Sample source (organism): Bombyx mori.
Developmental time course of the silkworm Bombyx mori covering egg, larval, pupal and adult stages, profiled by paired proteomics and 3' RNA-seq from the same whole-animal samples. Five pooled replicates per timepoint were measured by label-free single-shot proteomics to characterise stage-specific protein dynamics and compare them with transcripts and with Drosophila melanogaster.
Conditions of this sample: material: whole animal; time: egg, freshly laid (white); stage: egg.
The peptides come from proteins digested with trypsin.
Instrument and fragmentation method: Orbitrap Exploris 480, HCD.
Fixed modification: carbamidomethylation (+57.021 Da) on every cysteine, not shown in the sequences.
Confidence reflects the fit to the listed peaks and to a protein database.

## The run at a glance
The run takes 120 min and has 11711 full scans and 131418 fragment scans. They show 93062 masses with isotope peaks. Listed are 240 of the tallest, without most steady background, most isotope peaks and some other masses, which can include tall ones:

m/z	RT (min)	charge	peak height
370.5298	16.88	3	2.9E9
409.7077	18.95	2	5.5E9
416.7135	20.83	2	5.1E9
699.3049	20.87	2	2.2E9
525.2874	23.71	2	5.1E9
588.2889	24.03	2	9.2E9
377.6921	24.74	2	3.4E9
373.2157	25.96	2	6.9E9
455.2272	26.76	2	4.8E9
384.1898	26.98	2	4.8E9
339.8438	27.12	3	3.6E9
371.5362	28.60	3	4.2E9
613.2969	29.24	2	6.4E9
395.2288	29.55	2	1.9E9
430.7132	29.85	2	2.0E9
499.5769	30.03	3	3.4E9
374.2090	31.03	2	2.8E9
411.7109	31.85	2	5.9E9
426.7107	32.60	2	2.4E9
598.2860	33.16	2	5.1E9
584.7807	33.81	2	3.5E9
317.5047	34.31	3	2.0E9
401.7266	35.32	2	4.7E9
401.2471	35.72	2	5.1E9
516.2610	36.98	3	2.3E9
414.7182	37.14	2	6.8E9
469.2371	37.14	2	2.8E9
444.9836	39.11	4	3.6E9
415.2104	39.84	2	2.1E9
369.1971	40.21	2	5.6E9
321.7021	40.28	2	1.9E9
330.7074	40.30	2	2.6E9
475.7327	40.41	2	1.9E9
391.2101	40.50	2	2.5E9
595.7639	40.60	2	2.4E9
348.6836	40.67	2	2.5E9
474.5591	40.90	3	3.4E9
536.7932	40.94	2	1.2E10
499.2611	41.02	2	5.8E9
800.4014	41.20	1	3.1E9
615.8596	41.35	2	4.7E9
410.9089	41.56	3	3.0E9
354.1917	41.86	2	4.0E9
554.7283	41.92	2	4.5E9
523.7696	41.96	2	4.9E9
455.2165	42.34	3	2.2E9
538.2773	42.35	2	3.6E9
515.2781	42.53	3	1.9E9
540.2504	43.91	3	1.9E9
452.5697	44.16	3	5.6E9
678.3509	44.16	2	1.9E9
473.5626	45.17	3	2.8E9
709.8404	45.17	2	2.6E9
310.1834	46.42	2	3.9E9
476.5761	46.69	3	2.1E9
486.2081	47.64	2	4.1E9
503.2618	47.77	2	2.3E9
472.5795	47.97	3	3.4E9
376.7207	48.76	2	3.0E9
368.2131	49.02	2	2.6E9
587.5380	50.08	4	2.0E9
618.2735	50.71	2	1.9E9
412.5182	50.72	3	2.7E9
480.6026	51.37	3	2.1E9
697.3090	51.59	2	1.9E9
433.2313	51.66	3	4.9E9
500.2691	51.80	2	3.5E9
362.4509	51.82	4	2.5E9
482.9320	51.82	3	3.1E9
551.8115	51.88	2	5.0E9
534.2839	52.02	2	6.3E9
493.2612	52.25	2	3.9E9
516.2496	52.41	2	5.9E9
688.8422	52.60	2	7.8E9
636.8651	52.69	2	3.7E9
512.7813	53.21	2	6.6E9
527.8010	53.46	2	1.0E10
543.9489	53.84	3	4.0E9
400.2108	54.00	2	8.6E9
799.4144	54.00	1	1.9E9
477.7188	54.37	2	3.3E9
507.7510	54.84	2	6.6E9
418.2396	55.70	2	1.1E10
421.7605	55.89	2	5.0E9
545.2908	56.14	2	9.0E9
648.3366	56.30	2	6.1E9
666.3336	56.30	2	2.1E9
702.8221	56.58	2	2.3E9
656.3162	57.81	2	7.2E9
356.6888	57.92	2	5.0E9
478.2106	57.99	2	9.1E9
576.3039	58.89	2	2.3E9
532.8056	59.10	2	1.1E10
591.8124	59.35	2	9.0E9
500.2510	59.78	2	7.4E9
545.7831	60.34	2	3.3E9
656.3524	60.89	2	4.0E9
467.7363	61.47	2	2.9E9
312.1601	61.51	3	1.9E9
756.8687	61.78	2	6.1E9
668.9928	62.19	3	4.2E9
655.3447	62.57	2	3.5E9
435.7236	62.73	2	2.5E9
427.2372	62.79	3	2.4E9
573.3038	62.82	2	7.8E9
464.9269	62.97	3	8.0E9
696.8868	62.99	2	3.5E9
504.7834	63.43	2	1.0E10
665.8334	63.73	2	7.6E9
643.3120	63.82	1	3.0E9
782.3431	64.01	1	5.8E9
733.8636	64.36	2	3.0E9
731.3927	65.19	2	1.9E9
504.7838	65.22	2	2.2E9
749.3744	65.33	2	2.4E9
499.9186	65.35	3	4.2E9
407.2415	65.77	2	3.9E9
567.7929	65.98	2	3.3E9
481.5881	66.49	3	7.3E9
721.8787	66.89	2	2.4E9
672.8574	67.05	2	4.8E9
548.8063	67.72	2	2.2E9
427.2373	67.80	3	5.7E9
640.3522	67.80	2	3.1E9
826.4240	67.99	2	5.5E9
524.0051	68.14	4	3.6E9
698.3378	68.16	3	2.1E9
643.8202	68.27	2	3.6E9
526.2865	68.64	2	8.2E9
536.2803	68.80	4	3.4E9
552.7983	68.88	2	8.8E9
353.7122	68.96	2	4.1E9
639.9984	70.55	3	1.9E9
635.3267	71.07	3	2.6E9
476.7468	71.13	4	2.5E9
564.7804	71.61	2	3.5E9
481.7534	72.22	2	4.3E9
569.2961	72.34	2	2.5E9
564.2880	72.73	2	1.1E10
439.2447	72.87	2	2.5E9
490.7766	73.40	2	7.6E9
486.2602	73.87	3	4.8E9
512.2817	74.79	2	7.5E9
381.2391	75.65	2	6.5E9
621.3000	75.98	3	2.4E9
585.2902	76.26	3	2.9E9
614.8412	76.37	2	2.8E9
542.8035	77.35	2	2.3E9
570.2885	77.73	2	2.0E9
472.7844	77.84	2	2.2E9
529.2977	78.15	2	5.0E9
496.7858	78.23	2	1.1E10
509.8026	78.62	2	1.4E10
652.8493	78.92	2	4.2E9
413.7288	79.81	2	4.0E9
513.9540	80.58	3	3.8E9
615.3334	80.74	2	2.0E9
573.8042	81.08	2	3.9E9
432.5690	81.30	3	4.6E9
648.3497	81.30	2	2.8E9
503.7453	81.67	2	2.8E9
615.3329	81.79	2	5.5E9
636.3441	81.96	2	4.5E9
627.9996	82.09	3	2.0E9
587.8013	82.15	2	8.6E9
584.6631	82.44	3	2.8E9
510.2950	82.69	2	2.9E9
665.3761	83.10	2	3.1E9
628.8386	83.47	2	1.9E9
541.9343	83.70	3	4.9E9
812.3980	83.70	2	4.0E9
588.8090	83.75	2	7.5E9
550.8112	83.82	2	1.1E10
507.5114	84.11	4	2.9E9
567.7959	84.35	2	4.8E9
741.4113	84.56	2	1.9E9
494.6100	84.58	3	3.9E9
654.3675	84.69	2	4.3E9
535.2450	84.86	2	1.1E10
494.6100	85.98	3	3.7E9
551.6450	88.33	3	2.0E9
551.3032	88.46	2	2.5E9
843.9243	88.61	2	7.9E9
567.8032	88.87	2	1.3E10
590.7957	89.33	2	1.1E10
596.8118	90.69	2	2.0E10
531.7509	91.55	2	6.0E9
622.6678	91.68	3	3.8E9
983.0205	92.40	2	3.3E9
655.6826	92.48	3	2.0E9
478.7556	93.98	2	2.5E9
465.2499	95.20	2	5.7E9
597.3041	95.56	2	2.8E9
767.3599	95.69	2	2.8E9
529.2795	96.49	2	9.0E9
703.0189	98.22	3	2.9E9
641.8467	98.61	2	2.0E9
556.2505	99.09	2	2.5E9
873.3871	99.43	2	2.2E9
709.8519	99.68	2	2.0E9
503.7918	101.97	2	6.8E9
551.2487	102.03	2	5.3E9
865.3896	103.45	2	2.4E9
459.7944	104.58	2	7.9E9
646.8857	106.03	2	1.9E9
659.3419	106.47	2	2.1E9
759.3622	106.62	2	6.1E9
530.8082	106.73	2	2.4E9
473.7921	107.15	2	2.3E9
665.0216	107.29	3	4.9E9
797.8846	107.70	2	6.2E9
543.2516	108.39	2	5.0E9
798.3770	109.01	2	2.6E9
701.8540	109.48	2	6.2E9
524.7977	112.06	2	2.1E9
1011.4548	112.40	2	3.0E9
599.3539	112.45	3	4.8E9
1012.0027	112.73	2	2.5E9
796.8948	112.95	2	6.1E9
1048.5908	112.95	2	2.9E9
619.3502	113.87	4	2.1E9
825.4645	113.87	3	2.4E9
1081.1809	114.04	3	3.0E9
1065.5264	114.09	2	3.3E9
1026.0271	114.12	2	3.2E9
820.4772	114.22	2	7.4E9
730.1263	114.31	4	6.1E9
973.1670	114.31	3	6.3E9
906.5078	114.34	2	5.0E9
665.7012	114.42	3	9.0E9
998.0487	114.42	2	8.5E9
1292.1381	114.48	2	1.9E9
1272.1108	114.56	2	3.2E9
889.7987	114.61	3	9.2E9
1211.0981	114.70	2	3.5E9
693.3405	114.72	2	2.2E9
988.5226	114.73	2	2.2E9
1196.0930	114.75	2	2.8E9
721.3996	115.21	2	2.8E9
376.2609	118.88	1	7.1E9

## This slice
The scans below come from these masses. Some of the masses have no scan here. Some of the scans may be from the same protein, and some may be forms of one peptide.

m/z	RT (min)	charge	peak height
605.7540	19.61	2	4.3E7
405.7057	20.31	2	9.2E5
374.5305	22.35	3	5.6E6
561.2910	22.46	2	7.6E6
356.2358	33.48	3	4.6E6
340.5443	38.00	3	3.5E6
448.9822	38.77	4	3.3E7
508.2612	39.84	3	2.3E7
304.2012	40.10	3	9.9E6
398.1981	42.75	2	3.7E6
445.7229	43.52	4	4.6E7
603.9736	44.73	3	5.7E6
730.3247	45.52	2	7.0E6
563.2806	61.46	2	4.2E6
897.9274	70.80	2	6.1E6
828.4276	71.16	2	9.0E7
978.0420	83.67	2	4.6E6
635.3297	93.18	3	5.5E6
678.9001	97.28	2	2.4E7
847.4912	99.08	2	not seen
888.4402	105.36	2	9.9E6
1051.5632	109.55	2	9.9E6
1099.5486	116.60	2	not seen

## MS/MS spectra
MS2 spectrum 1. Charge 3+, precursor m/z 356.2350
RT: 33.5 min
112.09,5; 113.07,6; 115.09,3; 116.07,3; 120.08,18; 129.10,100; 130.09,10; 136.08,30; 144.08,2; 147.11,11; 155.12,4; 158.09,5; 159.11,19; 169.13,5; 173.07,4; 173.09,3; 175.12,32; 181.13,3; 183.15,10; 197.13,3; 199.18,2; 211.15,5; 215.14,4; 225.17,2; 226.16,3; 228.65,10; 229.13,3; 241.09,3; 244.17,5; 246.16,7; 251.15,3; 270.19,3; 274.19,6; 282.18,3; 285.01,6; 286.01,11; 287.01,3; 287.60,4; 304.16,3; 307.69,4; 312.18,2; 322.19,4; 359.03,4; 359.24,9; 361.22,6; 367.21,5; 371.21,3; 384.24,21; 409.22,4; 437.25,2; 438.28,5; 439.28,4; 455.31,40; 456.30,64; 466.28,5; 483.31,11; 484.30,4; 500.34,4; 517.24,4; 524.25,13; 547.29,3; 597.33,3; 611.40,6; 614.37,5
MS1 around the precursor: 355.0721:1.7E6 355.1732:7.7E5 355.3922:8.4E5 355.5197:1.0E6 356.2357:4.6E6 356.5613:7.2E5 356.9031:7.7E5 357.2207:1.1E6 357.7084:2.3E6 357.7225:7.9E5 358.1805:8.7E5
Fragment ions:
| m/z | ion |
|---|---|
| 175.12 | y1 +R |
| 246.16 | y2 +A |
| 359.24 | y3 +I |
| 456.30 | y4 +P |
| 228.65 | y4++ |
| 270.19 | b2 +RL |
| 384.24 | b3 +N |
| 483.31 | b4 +V |
| 611.40 | b5 +K |
| 158.09 | y1-NH3 |
| 229.13 | y2-NH3 |
| 439.28 | y4-NH3 |
| 367.21 | b3-NH3 |
| 466.28 | b4-NH3 |
| 438.28 | b8-NH3++ |
| 455.31 | a4 |
| 282.18 | internal PIA |
| 112.09 | Imm-R-NH3 |
Rank 1: RLNVKPIAR
Conf.: 99%
Competing matches: n/a
From: acetyl-CoA C-acetyltransferase (100101202, A0A8R2GCF9)

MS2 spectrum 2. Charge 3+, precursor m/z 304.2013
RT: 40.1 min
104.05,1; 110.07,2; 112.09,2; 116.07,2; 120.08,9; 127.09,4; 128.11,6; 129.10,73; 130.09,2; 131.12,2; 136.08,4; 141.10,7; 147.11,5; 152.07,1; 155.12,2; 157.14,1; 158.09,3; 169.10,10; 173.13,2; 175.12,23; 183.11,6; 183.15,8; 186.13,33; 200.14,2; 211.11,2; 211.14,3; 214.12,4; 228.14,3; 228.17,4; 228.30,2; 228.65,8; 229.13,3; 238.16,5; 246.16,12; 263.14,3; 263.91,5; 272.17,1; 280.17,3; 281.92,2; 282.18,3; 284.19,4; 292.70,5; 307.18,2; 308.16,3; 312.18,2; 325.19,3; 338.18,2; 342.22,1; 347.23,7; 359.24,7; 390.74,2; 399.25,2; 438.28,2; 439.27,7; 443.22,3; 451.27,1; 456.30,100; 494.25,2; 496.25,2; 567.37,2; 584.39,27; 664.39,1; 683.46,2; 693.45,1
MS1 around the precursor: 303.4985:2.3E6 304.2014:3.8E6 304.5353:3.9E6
Against scan 1, this peptide measures about 156.10 Da lighter. Shared peaks include scan 1's y1, y2, y3, y4 and y4++. Shifted by that mass: scan 1's b3 to 228.14 (b2 here).
Fragment ions:
| m/z | ion |
|---|---|
| 175.12 | y1 +R |
| 246.16 | y2 +A |
| 359.24 | y3 +I |
| 456.30 | y4 +P |
| 228.65 | y4++ |
| 584.39 | y5 +K |
| 292.70 | y5++ |
| 683.46 | y6 +V |
| 399.25 | y7++ +N |
| 228.14 | b2 +LN |
| 158.09 | y1-NH3 |
| 229.13 | y2-NH3 |
| 438.28 | y4-H2O |
| 439.27 | y4-NH3 |
| 567.37 | y5-NH3 |
| 284.19 | y5-NH3++ |
| 390.74 | y7-NH3++ |
| 211.11 | b2-NH3 |
| 200.14 | a2 |
| 183.15 | internal PI-CO |
| 186.13 | internal NV-CO |
| 211.14 | internal PI |
| 214.12 | internal NV |
| 228.17 | internal VK |
| 282.18 | internal PIA |
| 112.09 | Imm-R-NH3 |
Rank 1: LNVKPIAR
Conf.: 99%
Competing matches: n/a
From: acetyl-CoA C-acetyltransferase (100101202, A0A8R2GCF9)

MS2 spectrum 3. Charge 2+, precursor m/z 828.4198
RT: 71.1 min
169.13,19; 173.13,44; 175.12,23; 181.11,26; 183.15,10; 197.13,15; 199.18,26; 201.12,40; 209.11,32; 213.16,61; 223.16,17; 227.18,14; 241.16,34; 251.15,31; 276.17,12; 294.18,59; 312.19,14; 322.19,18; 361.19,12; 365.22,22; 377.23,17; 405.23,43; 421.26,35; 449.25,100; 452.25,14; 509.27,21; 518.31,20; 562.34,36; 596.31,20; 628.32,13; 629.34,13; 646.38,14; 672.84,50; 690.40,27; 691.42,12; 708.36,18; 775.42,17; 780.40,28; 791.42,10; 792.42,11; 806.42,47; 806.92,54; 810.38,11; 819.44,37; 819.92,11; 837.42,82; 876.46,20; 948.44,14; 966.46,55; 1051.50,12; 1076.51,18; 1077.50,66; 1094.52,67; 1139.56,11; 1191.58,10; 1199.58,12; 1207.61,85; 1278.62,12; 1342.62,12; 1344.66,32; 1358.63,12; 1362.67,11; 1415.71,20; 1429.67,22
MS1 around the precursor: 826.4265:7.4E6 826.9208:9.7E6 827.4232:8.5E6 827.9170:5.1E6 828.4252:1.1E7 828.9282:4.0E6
Fragment ions: -
Rank 1: unknown

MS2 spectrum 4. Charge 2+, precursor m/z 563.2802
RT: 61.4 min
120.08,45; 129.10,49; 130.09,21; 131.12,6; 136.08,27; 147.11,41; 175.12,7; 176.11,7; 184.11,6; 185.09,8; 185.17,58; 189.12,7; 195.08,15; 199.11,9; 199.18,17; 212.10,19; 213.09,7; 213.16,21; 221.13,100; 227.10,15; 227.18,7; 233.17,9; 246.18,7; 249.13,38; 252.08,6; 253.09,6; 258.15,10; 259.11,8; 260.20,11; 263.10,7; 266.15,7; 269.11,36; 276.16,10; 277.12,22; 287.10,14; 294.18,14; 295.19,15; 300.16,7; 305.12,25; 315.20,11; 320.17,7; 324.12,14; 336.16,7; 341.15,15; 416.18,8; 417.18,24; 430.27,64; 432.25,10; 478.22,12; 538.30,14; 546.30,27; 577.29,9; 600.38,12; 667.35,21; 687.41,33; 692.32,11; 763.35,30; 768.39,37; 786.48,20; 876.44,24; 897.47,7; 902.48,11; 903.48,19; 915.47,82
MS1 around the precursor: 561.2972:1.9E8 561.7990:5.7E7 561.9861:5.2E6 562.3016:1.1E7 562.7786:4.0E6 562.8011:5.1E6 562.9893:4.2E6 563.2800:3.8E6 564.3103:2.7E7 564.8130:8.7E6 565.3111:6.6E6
Fragment ions:
| m/z | ion |
|---|---|
| 147.11 | y1 +K |
| 276.16 | y2 +E |
| 478.22 | y4 +SD |
| 577.29 | y5 +V |
| 692.32 | y6 +D |
| 763.35 | y7 +A |
| 876.44 | y8 +I |
| 249.13 | b2 +TF |
| 129.10 | y1-H2O |
| 130.09 | y1-NH3 |
| 258.15 | y2-H2O |
| 221.13 | a2 |
| 300.16 | internal IAD |
| 120.08 | Imm-F |
Rank 1: TFIADVSDEK picked at isotope +1
Conf.: 99%
Competing matches: n/a
From: Saccharopine dehydrogenase NADP binding domain-containing protein (A0A8R2LX90)

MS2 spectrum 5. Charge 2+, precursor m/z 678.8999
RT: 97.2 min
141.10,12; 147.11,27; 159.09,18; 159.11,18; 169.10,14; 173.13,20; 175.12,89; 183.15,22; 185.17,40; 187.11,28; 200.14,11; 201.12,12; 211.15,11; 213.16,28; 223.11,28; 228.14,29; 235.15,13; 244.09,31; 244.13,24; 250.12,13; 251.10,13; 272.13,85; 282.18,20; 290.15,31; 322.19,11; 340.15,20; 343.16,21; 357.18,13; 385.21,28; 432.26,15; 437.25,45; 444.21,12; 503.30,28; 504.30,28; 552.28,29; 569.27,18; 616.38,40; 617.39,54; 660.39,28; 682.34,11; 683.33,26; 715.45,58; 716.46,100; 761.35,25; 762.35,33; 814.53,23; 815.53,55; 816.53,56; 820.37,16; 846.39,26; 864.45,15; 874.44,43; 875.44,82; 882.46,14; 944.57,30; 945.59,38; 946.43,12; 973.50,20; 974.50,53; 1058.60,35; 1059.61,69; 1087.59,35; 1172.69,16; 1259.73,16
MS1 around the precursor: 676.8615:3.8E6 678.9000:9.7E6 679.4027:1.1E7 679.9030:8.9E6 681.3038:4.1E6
Fragment ions:
| m/z | ion |
|---|---|
| 175.12 | y1 +R |
| 432.26 | y4 +SAV |
| 503.30 | y5 +A |
| 616.38 | y6 +I |
| 715.45 | y7 +V |
| 814.53 | y8 +V |
| 187.11 | b2 +VS |
| 169.10 | b2-H2O |
| 282.18 | b3-H2O |
| 159.11 | a2 |
Rank 1: VSLNEVVIASAVR
Conf.: 99%
Competing matches: n/a
From: acetyl-CoA C-acetyltransferase (100101202, A0A8R2GCF9)
Probable second peptide in the scan: DGVLVINIEDDR (2+, m/z 679.35): b3 272.13, y2 290.15, b4 385.21, y6 761.35, y7 874.44, y8 973.50

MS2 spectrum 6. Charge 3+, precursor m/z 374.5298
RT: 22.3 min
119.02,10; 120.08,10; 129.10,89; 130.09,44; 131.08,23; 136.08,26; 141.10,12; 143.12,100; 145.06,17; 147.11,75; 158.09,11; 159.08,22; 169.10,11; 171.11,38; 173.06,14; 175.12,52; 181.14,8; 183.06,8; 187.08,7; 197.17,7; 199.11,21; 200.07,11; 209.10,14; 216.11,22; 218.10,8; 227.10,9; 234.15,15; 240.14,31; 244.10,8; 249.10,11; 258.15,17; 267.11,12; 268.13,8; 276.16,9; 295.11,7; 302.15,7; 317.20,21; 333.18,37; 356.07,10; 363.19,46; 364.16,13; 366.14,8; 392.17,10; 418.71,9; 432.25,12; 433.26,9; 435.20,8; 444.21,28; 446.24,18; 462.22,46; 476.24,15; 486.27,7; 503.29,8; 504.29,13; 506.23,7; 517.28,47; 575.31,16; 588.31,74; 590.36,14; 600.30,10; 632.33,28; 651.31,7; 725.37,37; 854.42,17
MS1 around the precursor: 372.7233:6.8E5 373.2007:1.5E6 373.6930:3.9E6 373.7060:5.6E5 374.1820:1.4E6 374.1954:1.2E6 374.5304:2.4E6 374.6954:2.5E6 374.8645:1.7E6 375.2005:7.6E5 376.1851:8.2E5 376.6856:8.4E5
Fragment ions:
| m/z | ion |
|---|---|
| 175.12 | y1 +R |
| 317.20 | y3 +AA |
| 446.24 | y4 +E |
| 517.28 | y5 +A |
| 588.31 | y6 +A |
| 725.37 | y7 +H |
| 363.19 | y7++ |
| 854.42 | y8 +E |
| 476.24 | y9++ +P |
| 171.11 | b2 +VA |
| 158.09 | y1-NH3 |
| 418.71 | y8-H2O++ |
| 143.12 | a2 |
| 364.16 | internal PEH |
| 435.20 | internal APEH |
Rank 1: VAPEHAAEAAR
Conf.: 99%
Competing matches: n/a
From: Saccharopine dehydrogenase NADP binding domain-containing protein (A0A8R2LX90)

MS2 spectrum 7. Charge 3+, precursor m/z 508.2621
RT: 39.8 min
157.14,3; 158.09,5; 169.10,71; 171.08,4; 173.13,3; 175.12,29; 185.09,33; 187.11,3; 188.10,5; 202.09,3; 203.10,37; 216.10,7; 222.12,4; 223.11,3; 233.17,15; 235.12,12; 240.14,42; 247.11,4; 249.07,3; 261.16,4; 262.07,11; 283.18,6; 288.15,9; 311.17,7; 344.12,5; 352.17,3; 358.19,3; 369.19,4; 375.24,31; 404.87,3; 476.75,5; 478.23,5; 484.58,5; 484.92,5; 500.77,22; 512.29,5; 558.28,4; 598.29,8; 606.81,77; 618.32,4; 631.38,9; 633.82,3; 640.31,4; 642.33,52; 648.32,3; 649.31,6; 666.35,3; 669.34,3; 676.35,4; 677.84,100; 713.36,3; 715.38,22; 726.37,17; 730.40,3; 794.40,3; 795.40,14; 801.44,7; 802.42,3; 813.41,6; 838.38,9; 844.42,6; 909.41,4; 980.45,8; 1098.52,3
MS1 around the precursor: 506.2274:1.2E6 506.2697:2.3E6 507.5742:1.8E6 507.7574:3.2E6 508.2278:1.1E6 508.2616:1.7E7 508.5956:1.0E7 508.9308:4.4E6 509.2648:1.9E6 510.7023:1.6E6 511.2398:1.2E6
Fragment ions:
| m/z | ion |
|---|---|
| 175.12 | y1 +R |
| 375.24 | y3 +SI |
| 618.32 | y6 +GAD |
| 715.38 | y7 +P |
| 358.19 | y7++ |
| 844.42 | y8 +E |
| 500.77 | y9++ +R |
| 558.28 | y10++ +D |
| 606.81 | y11++ +P |
| 642.33 | y12++ +A |
| 677.84 | y13++ +A |
| 726.37 | y14++ +P |
| 484.58 | y14+++ |
| 169.10 | b2 +AP |
| 240.14 | b3 +A |
| 311.17 | b4 +A |
| 158.09 | y1-NH3 |
| 1098.52 | y10-NH3 |
| 598.29 | y11-NH3++ |
| 633.82 | y12-NH3++ |
| 669.34 | y13-NH3++ |
| 222.12 | b3-H2O |
| 283.18 | a4 |
| 369.19 | internal PDR |
| 484.92 | y14+++ M+1 |
Rank 1: APAAPDREPGADSIR
Conf.: 99%
Competing matches: n/a
From: Charged multivesicular body protein 5 (A0A8R1WN02)

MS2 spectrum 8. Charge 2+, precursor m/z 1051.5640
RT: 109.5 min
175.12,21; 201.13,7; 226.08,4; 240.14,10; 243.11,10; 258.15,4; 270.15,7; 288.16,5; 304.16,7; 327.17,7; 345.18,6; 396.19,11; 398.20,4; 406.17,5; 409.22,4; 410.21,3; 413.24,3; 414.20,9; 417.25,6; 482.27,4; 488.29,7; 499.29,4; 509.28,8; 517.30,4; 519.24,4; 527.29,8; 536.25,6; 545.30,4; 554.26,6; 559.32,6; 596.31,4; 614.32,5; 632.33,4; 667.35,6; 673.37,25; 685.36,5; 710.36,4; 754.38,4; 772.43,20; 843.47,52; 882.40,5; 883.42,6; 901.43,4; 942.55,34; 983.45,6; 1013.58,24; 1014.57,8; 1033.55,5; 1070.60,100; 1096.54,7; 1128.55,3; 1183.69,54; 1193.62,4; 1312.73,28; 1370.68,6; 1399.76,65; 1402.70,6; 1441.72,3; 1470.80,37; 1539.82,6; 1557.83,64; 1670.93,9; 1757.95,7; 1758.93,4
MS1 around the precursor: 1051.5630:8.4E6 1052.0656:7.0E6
Fragment ions:
| m/z | ion |
|---|---|
| 175.12 | y1 +R |
| 304.16 | y2 +E |
| 417.25 | y3 +I |
| 559.32 | y5 +AA |
| 673.37 | y6 +N |
| 772.43 | y7 +V |
| 843.47 | y8 +A |
| 942.55 | y9 +V |
| 1013.58 | y10 +A |
| 1070.60 | y11 +G |
| 1183.69 | y12 +L |
| 1312.73 | y13 +E |
| 1399.76 | y14 +S |
| 1470.80 | y15 +A |
| 1557.83 | y16 +S |
| 1670.93 | y17 +L |
| 1757.95 | y18 +S |
| 258.15 | b3 +GSL |
| 345.18 | b4 +S |
| 545.30 | b6 +SL |
| 632.33 | b7 +S |
| 1539.82 | y16-H2O |
| 240.14 | b3-H2O |
| 327.17 | b4-H2O |
| 414.20 | b5-H2O |
| 527.29 | b6-H2O |
| 614.32 | b7-H2O |
| 685.36 | b8-H2O |
| 901.43 | b10-H2O |
| 517.30 | a6 |
| 201.13 | internal SL |
| 270.15 | internal SLS-H2O |
| 288.16 | internal SLS |
Rank 1: GSLSSLSASELGAVAVNAAIER
Conf.: 99%
Competing matches: n/a
From: acetyl-CoA C-acetyltransferase (100101202, A0A8R2GCF9)

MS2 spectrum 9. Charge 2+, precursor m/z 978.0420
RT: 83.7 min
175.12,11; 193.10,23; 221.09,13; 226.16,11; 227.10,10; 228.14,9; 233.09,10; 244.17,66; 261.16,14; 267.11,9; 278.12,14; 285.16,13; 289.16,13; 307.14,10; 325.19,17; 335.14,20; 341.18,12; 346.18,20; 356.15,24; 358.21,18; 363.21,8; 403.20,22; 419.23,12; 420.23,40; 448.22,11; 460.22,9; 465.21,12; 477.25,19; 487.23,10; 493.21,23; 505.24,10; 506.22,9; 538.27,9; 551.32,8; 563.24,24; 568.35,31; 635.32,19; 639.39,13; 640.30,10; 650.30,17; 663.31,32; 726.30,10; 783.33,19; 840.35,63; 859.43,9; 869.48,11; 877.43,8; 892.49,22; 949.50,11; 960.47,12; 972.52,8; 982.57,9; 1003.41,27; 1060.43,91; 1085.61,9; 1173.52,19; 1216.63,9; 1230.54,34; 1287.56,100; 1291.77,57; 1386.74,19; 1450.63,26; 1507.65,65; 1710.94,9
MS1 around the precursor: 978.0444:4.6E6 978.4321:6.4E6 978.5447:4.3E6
Fragment ions: -
Rank 1: not identified
Part of the spectrum fits: GYGGLGYGGLGYGGYGGGCGR (2+, m/z 977.93): y1 175.12, b2 221.09, b3 278.12, b4 335.14, b5 448.22, b6 505.24, y5 506.22, y6 563.24, y7 726.30, y9 840.35, y10 1003.41, y11 1060.43, y14 1287.56, y16 1507.65

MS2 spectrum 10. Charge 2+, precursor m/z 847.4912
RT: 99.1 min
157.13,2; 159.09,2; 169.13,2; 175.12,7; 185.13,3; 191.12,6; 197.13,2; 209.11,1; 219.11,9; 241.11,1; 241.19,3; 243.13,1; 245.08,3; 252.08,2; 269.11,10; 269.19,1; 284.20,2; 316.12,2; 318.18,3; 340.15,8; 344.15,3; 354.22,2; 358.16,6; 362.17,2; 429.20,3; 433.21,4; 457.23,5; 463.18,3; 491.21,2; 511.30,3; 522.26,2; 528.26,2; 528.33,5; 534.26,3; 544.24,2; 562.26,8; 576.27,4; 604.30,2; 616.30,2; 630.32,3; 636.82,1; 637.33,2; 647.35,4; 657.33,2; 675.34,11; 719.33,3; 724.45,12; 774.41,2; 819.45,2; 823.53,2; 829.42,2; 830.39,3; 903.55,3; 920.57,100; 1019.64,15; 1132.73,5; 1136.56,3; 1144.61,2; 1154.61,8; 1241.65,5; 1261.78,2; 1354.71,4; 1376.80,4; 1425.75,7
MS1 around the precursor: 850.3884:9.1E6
Fragment ions:
| m/z | ion |
|---|---|
| 175.12 | y1 +R |
| 528.33 | y4 +PQK |
| 724.45 | y6 +PV |
| 823.53 | y7 +V |
| 920.57 | y8 +P |
| 1019.64 | y9 +V |
| 1132.73 | y10 +L |
| 1261.78 | y11 +E |
| 1376.80 | y12 +D |
| 219.11 | b2 +AF |
| 318.18 | b3 +V |
| 433.21 | b4 +D |
| 562.26 | b5 +E |
| 675.34 | b6 +L |
| 774.41 | b7 +V |
| 511.30 | y4-NH3 |
| 903.55 | y8-NH3 |
| 544.24 | b5-H2O |
| 657.33 | b6-H2O |
| 191.12 | a2 |
| 534.26 | a5 |
| 647.35 | a6 |
| 169.13 | internal VP-CO |
| 197.13 | internal VP |
| 243.13 | internal EL |
| 245.08 | internal DE |
| 344.15 | internal VDE |
| 354.22 | internal PQK |
| 358.16 | internal DEL |
| 362.17 | internal FVD |
| 457.23 | internal VDEL |
Rank 1: AFVDELVPVPVPQKR
Conf.: 99%
Competing matches: n/a
From: acetyl-CoA C-acetyltransferase (100101202, A0A8R2GCF9)

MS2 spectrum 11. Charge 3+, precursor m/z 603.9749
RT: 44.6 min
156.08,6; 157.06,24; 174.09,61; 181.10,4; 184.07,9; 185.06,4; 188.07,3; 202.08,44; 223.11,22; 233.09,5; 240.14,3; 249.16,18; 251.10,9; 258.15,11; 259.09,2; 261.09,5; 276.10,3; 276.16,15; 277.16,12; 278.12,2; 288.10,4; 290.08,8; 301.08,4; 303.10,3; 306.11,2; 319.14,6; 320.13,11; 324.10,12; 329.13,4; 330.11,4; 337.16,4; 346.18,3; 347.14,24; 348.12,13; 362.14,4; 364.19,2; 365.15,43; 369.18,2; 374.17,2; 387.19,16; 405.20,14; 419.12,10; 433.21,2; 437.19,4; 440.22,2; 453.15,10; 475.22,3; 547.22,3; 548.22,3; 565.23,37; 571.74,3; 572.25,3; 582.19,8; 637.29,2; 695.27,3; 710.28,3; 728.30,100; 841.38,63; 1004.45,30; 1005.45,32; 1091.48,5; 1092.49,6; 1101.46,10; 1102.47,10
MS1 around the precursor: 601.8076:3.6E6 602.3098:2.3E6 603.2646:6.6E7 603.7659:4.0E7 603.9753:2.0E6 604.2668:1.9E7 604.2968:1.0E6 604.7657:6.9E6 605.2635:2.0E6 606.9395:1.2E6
Fragment ions: -
Rank 1: not identified
Part of the spectrum fits: NSYIYCEEK (2+, m/z 603.26): b2 202.08, y2 276.16, b3 365.15, y3 405.20, y4 565.23, y5 728.30, y6 841.38, y7 1004.45

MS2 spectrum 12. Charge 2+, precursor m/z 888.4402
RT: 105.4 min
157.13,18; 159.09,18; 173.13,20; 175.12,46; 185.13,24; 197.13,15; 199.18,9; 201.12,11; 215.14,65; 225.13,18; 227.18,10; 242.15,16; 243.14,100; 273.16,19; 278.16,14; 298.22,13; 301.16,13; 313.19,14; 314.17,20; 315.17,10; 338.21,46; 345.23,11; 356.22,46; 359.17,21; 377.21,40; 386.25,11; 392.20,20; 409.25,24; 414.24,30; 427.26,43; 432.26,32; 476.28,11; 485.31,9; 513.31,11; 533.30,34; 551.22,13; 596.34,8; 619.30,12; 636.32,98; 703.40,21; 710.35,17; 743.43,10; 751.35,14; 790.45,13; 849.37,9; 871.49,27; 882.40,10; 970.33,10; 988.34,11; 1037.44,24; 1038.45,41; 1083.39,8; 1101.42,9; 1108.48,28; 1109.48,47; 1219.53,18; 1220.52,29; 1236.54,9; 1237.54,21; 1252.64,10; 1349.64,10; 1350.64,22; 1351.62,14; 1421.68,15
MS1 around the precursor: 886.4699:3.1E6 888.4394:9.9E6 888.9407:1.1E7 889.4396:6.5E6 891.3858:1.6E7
Fragment ions:
| m/z | ion |
|---|---|
| 278.16 | y2 +MK |
| 392.20 | y3 +N |
| 636.32 | y5 +PF |
| 751.35 | y6 +D |
| 1037.44 | y9 +GND |
| 1108.48 | y10 +A |
| 1236.54 | y11 +Q |
| 243.14 | b2 +EL |
| 356.22 | b3 +L |
| 427.26 | b4 +A |
| 619.30 | y5-NH3 |
| 1219.53 | y11-NH3 |
| 225.13 | b2-H2O |
| 338.21 | b3-H2O |
| 409.25 | b4-H2O |
| 215.14 | a2 |
| 157.13 | internal LA-CO |
| 185.13 | internal LA |
| 199.18 | internal LL-CO |
| 227.18 | internal LL |
| 242.15 | internal LQ |
| 298.22 | internal LLA |
| 313.19 | internal ALQ |
| 359.17 | internal PFN |
Rank 1: ELLALQAGNDDPFNMK
Conf.: 99%
Competing matches: n/a
From: Cytochrome c oxidase polypeptide Vb (100134926, Q1HPX0)

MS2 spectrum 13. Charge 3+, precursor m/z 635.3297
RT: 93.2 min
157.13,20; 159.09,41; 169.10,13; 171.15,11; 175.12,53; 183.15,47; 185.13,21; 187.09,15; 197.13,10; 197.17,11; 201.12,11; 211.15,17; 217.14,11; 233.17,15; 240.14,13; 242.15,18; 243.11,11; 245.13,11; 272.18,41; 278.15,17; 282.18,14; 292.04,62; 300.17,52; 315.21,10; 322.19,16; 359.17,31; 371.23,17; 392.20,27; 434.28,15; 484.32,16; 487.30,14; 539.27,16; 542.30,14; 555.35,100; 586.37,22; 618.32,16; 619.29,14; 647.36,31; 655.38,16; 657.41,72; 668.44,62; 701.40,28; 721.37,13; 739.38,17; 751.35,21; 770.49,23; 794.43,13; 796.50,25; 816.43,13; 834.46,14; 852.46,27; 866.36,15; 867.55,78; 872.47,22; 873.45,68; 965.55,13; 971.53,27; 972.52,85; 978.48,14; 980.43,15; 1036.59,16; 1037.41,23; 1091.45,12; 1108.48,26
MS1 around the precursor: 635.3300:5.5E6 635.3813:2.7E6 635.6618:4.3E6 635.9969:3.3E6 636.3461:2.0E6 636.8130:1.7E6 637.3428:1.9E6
Against scan 12, the neutral mass is about 128.10 Da heavier. The peaks in common include scan 12's y2, y3, y6 and y10. Moved by the same mass: scan 12's b2 to 371.23 (b3 here), b3 to 484.32 (b4 here), b4 to 555.35 (b5 here).
Fragment ions:
| m/z | ion |
|---|---|
| 278.15 | y2 +MK |
| 392.20 | y3 +N |
| 539.27 | y4 +F |
| 751.35 | y6 +DP |
| 980.43 | y8 +ND |
| 1108.48 | y10 +AG |
| 371.23 | b3 +KEL |
| 484.32 | b4 +L |
| 555.35 | b5 +A |
| 668.44 | b6 +L |
| 796.50 | b7 +Q |
| 434.28 | b8++ +A |
| 619.29 | y5-NH3 |
| 1091.45 | y10-NH3 |
| 240.14 | b2-H2O |
| 243.11 | internal AGN |
| 359.17 | internal PFN |
Rank 1: KELLALQAGNDDPFNMK
Conf.: 99%
Competing matches: n/a
From: Cytochrome c oxidase polypeptide Vb (100134926, Q1HPX0)
Probable second peptide in the scan: VVSQHSTILAPIAVQAIR (3+, m/z 635.05): y1 175.12, y4 487.30, y5 586.37, y6 657.41, b7 739.38, y7 770.49, b8 852.46, y8 867.55, b9 965.55, b10 1036.59

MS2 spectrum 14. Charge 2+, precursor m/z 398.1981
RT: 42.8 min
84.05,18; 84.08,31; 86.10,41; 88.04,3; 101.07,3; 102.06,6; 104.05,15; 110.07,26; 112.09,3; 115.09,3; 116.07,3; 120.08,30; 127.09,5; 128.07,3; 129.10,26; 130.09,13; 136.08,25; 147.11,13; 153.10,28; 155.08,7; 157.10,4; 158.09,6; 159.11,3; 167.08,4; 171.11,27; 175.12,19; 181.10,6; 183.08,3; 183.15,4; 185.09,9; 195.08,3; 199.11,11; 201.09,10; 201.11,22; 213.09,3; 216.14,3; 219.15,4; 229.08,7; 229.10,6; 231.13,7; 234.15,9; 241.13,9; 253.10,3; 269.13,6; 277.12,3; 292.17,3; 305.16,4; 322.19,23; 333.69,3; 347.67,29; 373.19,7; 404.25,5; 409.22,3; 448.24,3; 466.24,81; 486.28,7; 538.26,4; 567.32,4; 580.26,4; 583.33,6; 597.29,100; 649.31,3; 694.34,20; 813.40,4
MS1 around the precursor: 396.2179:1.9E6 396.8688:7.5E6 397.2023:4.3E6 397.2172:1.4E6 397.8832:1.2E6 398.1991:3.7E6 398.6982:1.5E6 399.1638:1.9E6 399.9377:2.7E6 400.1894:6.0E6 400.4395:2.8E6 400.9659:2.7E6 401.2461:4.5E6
Fragment ions:
| m/z | ion |
|---|---|
| 175.12 | y1 +R |
| 322.19 | y2 +F |
| 409.22 | y3 +S |
| 466.24 | y4 +G |
| 597.29 | y5 +M |
| 694.34 | y6 +P |
| 347.67 | y6++ |
| 199.11 | b2 +TP |
| 158.09 | y1-NH3 |
| 305.16 | y2-NH3 |
| 448.24 | y4-H2O |
| 580.26 | y5-NH3 |
| 181.10 | b2-H2O |
| 171.11 | a2 |
| 201.11 | internal PM-CO |
| 229.10 | internal PM |
| 104.05 | Imm-M |
| 112.09 | Imm-R-NH3 |
| 120.08 | Imm-F |
Rank 1: TPMGSFR
Conf.: 99%
Competing matches: n/a
From: acetyl-CoA C-acetyltransferase (100101202, A0A8R2GCF9)

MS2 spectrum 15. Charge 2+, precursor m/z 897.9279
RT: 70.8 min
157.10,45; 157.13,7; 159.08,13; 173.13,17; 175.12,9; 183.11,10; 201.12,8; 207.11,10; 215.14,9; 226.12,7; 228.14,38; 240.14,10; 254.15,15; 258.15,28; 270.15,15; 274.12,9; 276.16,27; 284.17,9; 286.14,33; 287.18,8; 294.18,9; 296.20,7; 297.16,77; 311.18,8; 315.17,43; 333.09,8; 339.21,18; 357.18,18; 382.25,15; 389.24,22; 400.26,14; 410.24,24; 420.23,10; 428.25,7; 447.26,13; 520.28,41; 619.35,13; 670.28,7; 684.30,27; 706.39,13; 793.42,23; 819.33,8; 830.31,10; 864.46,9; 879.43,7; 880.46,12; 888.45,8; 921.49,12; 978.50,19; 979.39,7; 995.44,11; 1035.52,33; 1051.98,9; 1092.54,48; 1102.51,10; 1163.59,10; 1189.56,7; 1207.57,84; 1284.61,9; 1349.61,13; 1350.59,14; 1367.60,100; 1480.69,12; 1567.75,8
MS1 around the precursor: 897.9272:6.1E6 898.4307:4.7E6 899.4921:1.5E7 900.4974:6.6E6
Fragment ions:
| m/z | ion |
|---|---|
| 276.16 | y2 +EK |
| 389.24 | y3 +I |
| 520.28 | y4 +M |
| 619.35 | y5 +V |
| 706.39 | y6 +S |
| 793.42 | y7 +S |
| 864.46 | y8 +A |
| 978.50 | y10 +GG |
| 1035.52 | y11 +G |
| 1092.54 | y12 +G |
| 1207.57 | y13 +N(deam) |
| 1367.60 | y14 +C |
| 684.30 | y14++ |
| 1480.69 | y15 +I |
| 157.10 | b2 +GV |
| 228.14 | b3 +A |
| 315.17 | b4 +S |
| 258.15 | y2-H2O |
| 1189.56 | y13-H2O |
| 1349.61 | y14-H2O |
| 1350.59 | y14-NH3 |
| 297.16 | b4-H2O |
| 410.24 | b5-H2O |
| 159.08 | internal AS |
| 173.13 | internal SI-CO |
| 183.11 | internal SI-H2O |
| 201.12 | internal SI |
| 274.12 | internal IC |
| 333.09 | internal CN(deam)G |
Rank 1: GVASICN(deam)GGGGASSVMIEK
Conf.: 99%
Competing matches: n/a
From: acetyl-CoA C-acetyltransferase (100101202, A0A8R2GCF9)

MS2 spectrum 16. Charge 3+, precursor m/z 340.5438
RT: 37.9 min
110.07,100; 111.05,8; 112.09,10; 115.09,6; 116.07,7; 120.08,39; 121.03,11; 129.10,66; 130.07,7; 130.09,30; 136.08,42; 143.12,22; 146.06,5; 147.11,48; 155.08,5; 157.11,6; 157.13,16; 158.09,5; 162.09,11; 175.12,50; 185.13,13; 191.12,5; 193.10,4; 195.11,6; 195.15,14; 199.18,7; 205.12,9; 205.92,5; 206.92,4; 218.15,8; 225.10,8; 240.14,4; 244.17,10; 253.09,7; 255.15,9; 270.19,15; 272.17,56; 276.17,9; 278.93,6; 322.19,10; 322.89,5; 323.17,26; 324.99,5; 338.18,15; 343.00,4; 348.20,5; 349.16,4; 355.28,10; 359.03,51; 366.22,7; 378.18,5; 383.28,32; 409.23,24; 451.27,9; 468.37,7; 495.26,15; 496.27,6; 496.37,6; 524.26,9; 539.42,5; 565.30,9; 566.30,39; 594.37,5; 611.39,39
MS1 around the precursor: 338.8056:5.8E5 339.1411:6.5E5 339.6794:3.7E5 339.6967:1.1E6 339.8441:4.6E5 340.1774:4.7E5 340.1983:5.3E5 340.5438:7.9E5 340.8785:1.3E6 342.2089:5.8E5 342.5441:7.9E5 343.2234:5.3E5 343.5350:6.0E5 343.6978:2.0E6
Fragment ions:
| m/z | ion |
|---|---|
| 175.12 | y1 +R |
| 272.17 | y2 +P |
| 409.23 | y3 +H |
| 205.12 | y3++ |
| 524.26 | y4 +D |
| 270.19 | b2 +RL |
| 383.28 | b3 +L |
| 496.37 | b4 +L |
| 611.39 | b5 +D |
| 157.11 | y1-H2O |
| 158.09 | y1-NH3 |
| 255.15 | y2-NH3 |
| 594.37 | b5-NH3 |
| 355.28 | a3 |
| 468.37 | a4 |
| 110.07 | Imm-H |
| 112.09 | Imm-R-NH3 |
Rank 1: RLLLDHPR
Conf.: 99%
Competing matches: n/a
From: Saccharopine dehydrogenase NADP binding domain-containing protein (A0A8R2LX90)

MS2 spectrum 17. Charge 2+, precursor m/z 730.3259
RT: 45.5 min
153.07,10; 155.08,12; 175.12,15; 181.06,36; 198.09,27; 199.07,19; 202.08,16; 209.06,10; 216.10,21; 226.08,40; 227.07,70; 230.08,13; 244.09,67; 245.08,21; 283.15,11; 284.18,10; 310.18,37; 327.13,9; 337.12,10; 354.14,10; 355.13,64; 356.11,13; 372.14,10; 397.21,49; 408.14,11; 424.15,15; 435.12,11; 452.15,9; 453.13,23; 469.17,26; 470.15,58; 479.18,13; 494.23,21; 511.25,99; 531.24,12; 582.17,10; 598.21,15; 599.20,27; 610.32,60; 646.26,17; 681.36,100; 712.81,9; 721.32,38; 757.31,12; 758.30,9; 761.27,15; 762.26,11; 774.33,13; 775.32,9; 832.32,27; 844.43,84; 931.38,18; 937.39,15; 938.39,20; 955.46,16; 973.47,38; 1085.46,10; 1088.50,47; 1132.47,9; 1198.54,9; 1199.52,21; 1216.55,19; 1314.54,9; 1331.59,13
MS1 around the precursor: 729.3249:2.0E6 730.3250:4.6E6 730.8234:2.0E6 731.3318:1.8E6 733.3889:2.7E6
Fragment ions:
| m/z | ion |
|---|---|
| 310.18 | y2 +YK |
| 397.21 | y3 +S |
| 511.25 | y4 +N |
| 610.32 | y5 +V |
| 681.36 | y6 +A |
| 844.43 | y7 +Y |
| 973.47 | y8 +E |
| 1088.50 | y9 +D |
| 1216.55 | y10 +Q |
| 1331.59 | y11 +D |
| 244.09 | b2 +QD |
| 494.23 | y4-NH3 |
| 955.46 | y8-H2O |
| 1198.54 | y10-H2O |
| 1199.52 | y10-NH3 |
| 226.08 | b2-H2O |
| 227.07 | b2-NH3 |
| 354.14 | b3-H2O |
| 355.13 | b3-NH3 |
| 469.17 | b4-H2O |
| 470.15 | b4-NH3 |
| 599.20 | b5-NH3 |
| 761.27 | b6-H2O |
| 762.26 | b6-NH3 |
| 832.32 | b7-H2O |
| 931.38 | b8-H2O |
| 1132.47 | b10-H2O |
| 216.10 | a2 |
| 721.32 | precursor-H2O++ |
| 202.08 | internal NS |
| 408.14 | internal DEY |
| 479.18 | internal DEYA |
Rank 1: QDQDEYAVNSYK
Conf.: 99%
Competing matches: n/a
From: acetyl-CoA C-acetyltransferase (100101202, A0A8R2GCF9)

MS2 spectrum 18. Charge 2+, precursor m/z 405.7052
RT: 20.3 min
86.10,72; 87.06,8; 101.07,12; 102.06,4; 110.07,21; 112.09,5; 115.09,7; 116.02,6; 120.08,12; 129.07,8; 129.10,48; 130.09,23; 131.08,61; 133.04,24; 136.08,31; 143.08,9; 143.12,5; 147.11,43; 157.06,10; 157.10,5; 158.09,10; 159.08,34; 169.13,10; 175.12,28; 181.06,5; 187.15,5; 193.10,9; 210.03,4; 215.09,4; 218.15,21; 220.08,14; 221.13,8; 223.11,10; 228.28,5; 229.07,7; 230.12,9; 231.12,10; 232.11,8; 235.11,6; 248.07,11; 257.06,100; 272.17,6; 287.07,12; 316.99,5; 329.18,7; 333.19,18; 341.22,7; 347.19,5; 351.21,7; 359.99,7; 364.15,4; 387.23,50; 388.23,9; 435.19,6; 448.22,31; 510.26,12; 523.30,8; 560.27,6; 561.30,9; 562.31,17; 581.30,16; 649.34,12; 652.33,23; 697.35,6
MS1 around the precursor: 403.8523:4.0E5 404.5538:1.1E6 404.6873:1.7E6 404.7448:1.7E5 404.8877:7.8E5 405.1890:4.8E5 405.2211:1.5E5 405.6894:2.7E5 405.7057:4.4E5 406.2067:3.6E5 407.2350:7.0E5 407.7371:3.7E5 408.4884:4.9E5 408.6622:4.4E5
Fragment ions:
| m/z | ion |
|---|---|
| 147.11 | y1 +K |
| 218.15 | y2 +A |
| 347.19 | y3 +E |
| 510.26 | y4 +Y |
| 581.30 | y5 +A |
| 652.33 | y6 +A |
| 159.08 | b2 +SA |
| 230.12 | b3 +A |
| 129.10 | y1-H2O |
| 130.09 | y1-NH3 |
| 329.18 | y3-H2O |
| 131.08 | a2 |
| 364.15 | internal AYE |
| 435.19 | internal AAYE |
| 102.06 | Imm-E |
| 136.08 | Imm-Y |
Rank 1: SAAAYEAK
Conf.: 99%
Competing matches: n/a
From: acetyl-CoA C-acetyltransferase (100101202, A0A8R2GCF9)

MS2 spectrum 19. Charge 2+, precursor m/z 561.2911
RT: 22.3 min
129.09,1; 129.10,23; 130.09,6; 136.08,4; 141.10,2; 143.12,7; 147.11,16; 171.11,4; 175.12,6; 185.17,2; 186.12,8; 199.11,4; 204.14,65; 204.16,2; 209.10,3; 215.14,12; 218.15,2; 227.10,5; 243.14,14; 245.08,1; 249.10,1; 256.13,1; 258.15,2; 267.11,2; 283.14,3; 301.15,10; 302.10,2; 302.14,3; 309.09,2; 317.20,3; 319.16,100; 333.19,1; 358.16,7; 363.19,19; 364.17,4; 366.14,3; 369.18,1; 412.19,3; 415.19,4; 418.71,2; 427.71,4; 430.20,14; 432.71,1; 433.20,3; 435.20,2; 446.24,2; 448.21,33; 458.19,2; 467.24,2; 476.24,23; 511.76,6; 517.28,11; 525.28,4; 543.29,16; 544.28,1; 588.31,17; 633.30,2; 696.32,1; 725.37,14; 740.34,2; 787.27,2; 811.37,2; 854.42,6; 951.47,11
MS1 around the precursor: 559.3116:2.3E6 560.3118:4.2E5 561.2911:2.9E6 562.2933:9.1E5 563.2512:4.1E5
The same neutral mass as scan 6, at another charge and at about the same time. Shared peaks include that scan's y3, y4, y5, y6, y7, y7++, y8 and y9++.
Fragment ions:
| m/z | ion |
|---|---|
| 175.12 | y1 +R |
| 317.20 | y3 +AA |
| 446.24 | y4 +E |
| 517.28 | y5 +A |
| 588.31 | y6 +A |
| 725.37 | y7 +H |
| 363.19 | y7++ |
| 854.42 | y8 +E |
| 427.71 | y8++ |
| 951.47 | y9 +P |
| 476.24 | y9++ |
| 511.76 | y10++ +A |
| 171.11 | b2 +VA |
| 418.71 | y8-H2O++ |
| 467.24 | y9-H2O++ |
| 143.12 | a2 |
| 364.17 | internal PEH |
| 435.20 | internal APEH |
Rank 1: VAPEHAAEAAR
Conf.: 99%
Competing matches: n/a
From: Saccharopine dehydrogenase NADP binding domain-containing protein (A0A8R2LX90)

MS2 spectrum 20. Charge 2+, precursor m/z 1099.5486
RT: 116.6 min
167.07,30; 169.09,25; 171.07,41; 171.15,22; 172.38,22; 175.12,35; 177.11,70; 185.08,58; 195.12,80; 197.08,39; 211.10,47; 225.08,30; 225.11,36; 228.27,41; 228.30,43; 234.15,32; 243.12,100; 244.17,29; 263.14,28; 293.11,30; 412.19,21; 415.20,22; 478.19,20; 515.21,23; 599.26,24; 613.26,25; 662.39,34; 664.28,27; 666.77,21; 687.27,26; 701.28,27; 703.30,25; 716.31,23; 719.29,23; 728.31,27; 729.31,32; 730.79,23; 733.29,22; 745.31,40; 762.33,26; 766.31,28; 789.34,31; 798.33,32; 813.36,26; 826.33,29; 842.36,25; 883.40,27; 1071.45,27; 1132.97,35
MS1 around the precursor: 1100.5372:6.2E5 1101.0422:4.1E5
Fragment ions: -
Rank 1: not identified

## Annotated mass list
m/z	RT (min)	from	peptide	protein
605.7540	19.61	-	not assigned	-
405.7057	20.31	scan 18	SAAAYEAK	acetyl-CoA C-acetyltransferase (A0A8R2GCF9)
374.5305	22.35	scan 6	VAPEHAAEAAR	Saccharopine dehydrogenase NADP binding domain-containing protein (A0A8R2LX90)
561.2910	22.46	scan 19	VAPEHAAEAAR	Saccharopine dehydrogenase NADP binding domain-containing protein (A0A8R2LX90)
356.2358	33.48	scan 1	RLNVKPIAR	acetyl-CoA C-acetyltransferase (A0A8R2GCF9)
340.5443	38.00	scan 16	RLLLDHPR	Saccharopine dehydrogenase NADP binding domain-containing protein (A0A8R2LX90)
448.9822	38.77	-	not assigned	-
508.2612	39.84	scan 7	APAAPDREPGADSIR	Charged multivesicular body protein 5 (A0A8R1WN02)
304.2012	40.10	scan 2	LNVKPIAR	acetyl-CoA C-acetyltransferase (A0A8R2GCF9)
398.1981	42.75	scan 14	TPMGSFR	acetyl-CoA C-acetyltransferase (A0A8R2GCF9)
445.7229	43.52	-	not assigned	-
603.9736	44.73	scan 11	not assigned	-
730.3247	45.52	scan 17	QDQDEYAVNSYK	acetyl-CoA C-acetyltransferase (A0A8R2GCF9)
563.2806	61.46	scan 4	TFIADVSDEK picked at isotope +1	Saccharopine dehydrogenase NADP binding domain-containing protein (A0A8R2LX90)
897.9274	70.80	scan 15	GVASICN(deam)GGGGASSVMIEK	acetyl-CoA C-acetyltransferase (A0A8R2GCF9)
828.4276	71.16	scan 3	not assigned	-
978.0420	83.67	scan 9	not assigned	-
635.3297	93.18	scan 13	KELLALQAGNDDPFNMK	Cytochrome c oxidase polypeptide Vb (Q1HPX0)
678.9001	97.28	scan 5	VSLNEVVIASAVR	acetyl-CoA C-acetyltransferase (A0A8R2GCF9)
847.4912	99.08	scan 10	AFVDELVPVPVPQKR	acetyl-CoA C-acetyltransferase (A0A8R2GCF9)
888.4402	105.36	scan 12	ELLALQAGNDDPFNMK	Cytochrome c oxidase polypeptide Vb (Q1HPX0)
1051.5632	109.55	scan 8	GSLSSLSASELGAVAVNAAIER	acetyl-CoA C-acetyltransferase (A0A8R2GCF9)
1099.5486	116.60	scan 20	not assigned	-

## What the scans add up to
- Scans 1, 2, 5, 8, 10, 14, 15, 17 and 18: 9 peptides of acetyl-CoA C-acetyltransferase (100101202, A0A8R2GCF9). These scans cover residues 28-69, 124-135, 137-159, 218-226 and 323-341 of its 342 residues.
- Scans 4, 6, 16 and 19: 3 peptides of Saccharopine dehydrogenase NADP binding domain-containing protein (A0A8R2LX90). These scans cover residues 65-74, 176-186 and 301-308 of its 423 residues.
- Scans 12 and 13: 2 peptides of Cytochrome c oxidase polypeptide Vb (100134926, Q1HPX0). These scans cover residues 44-60 of its 122 residues.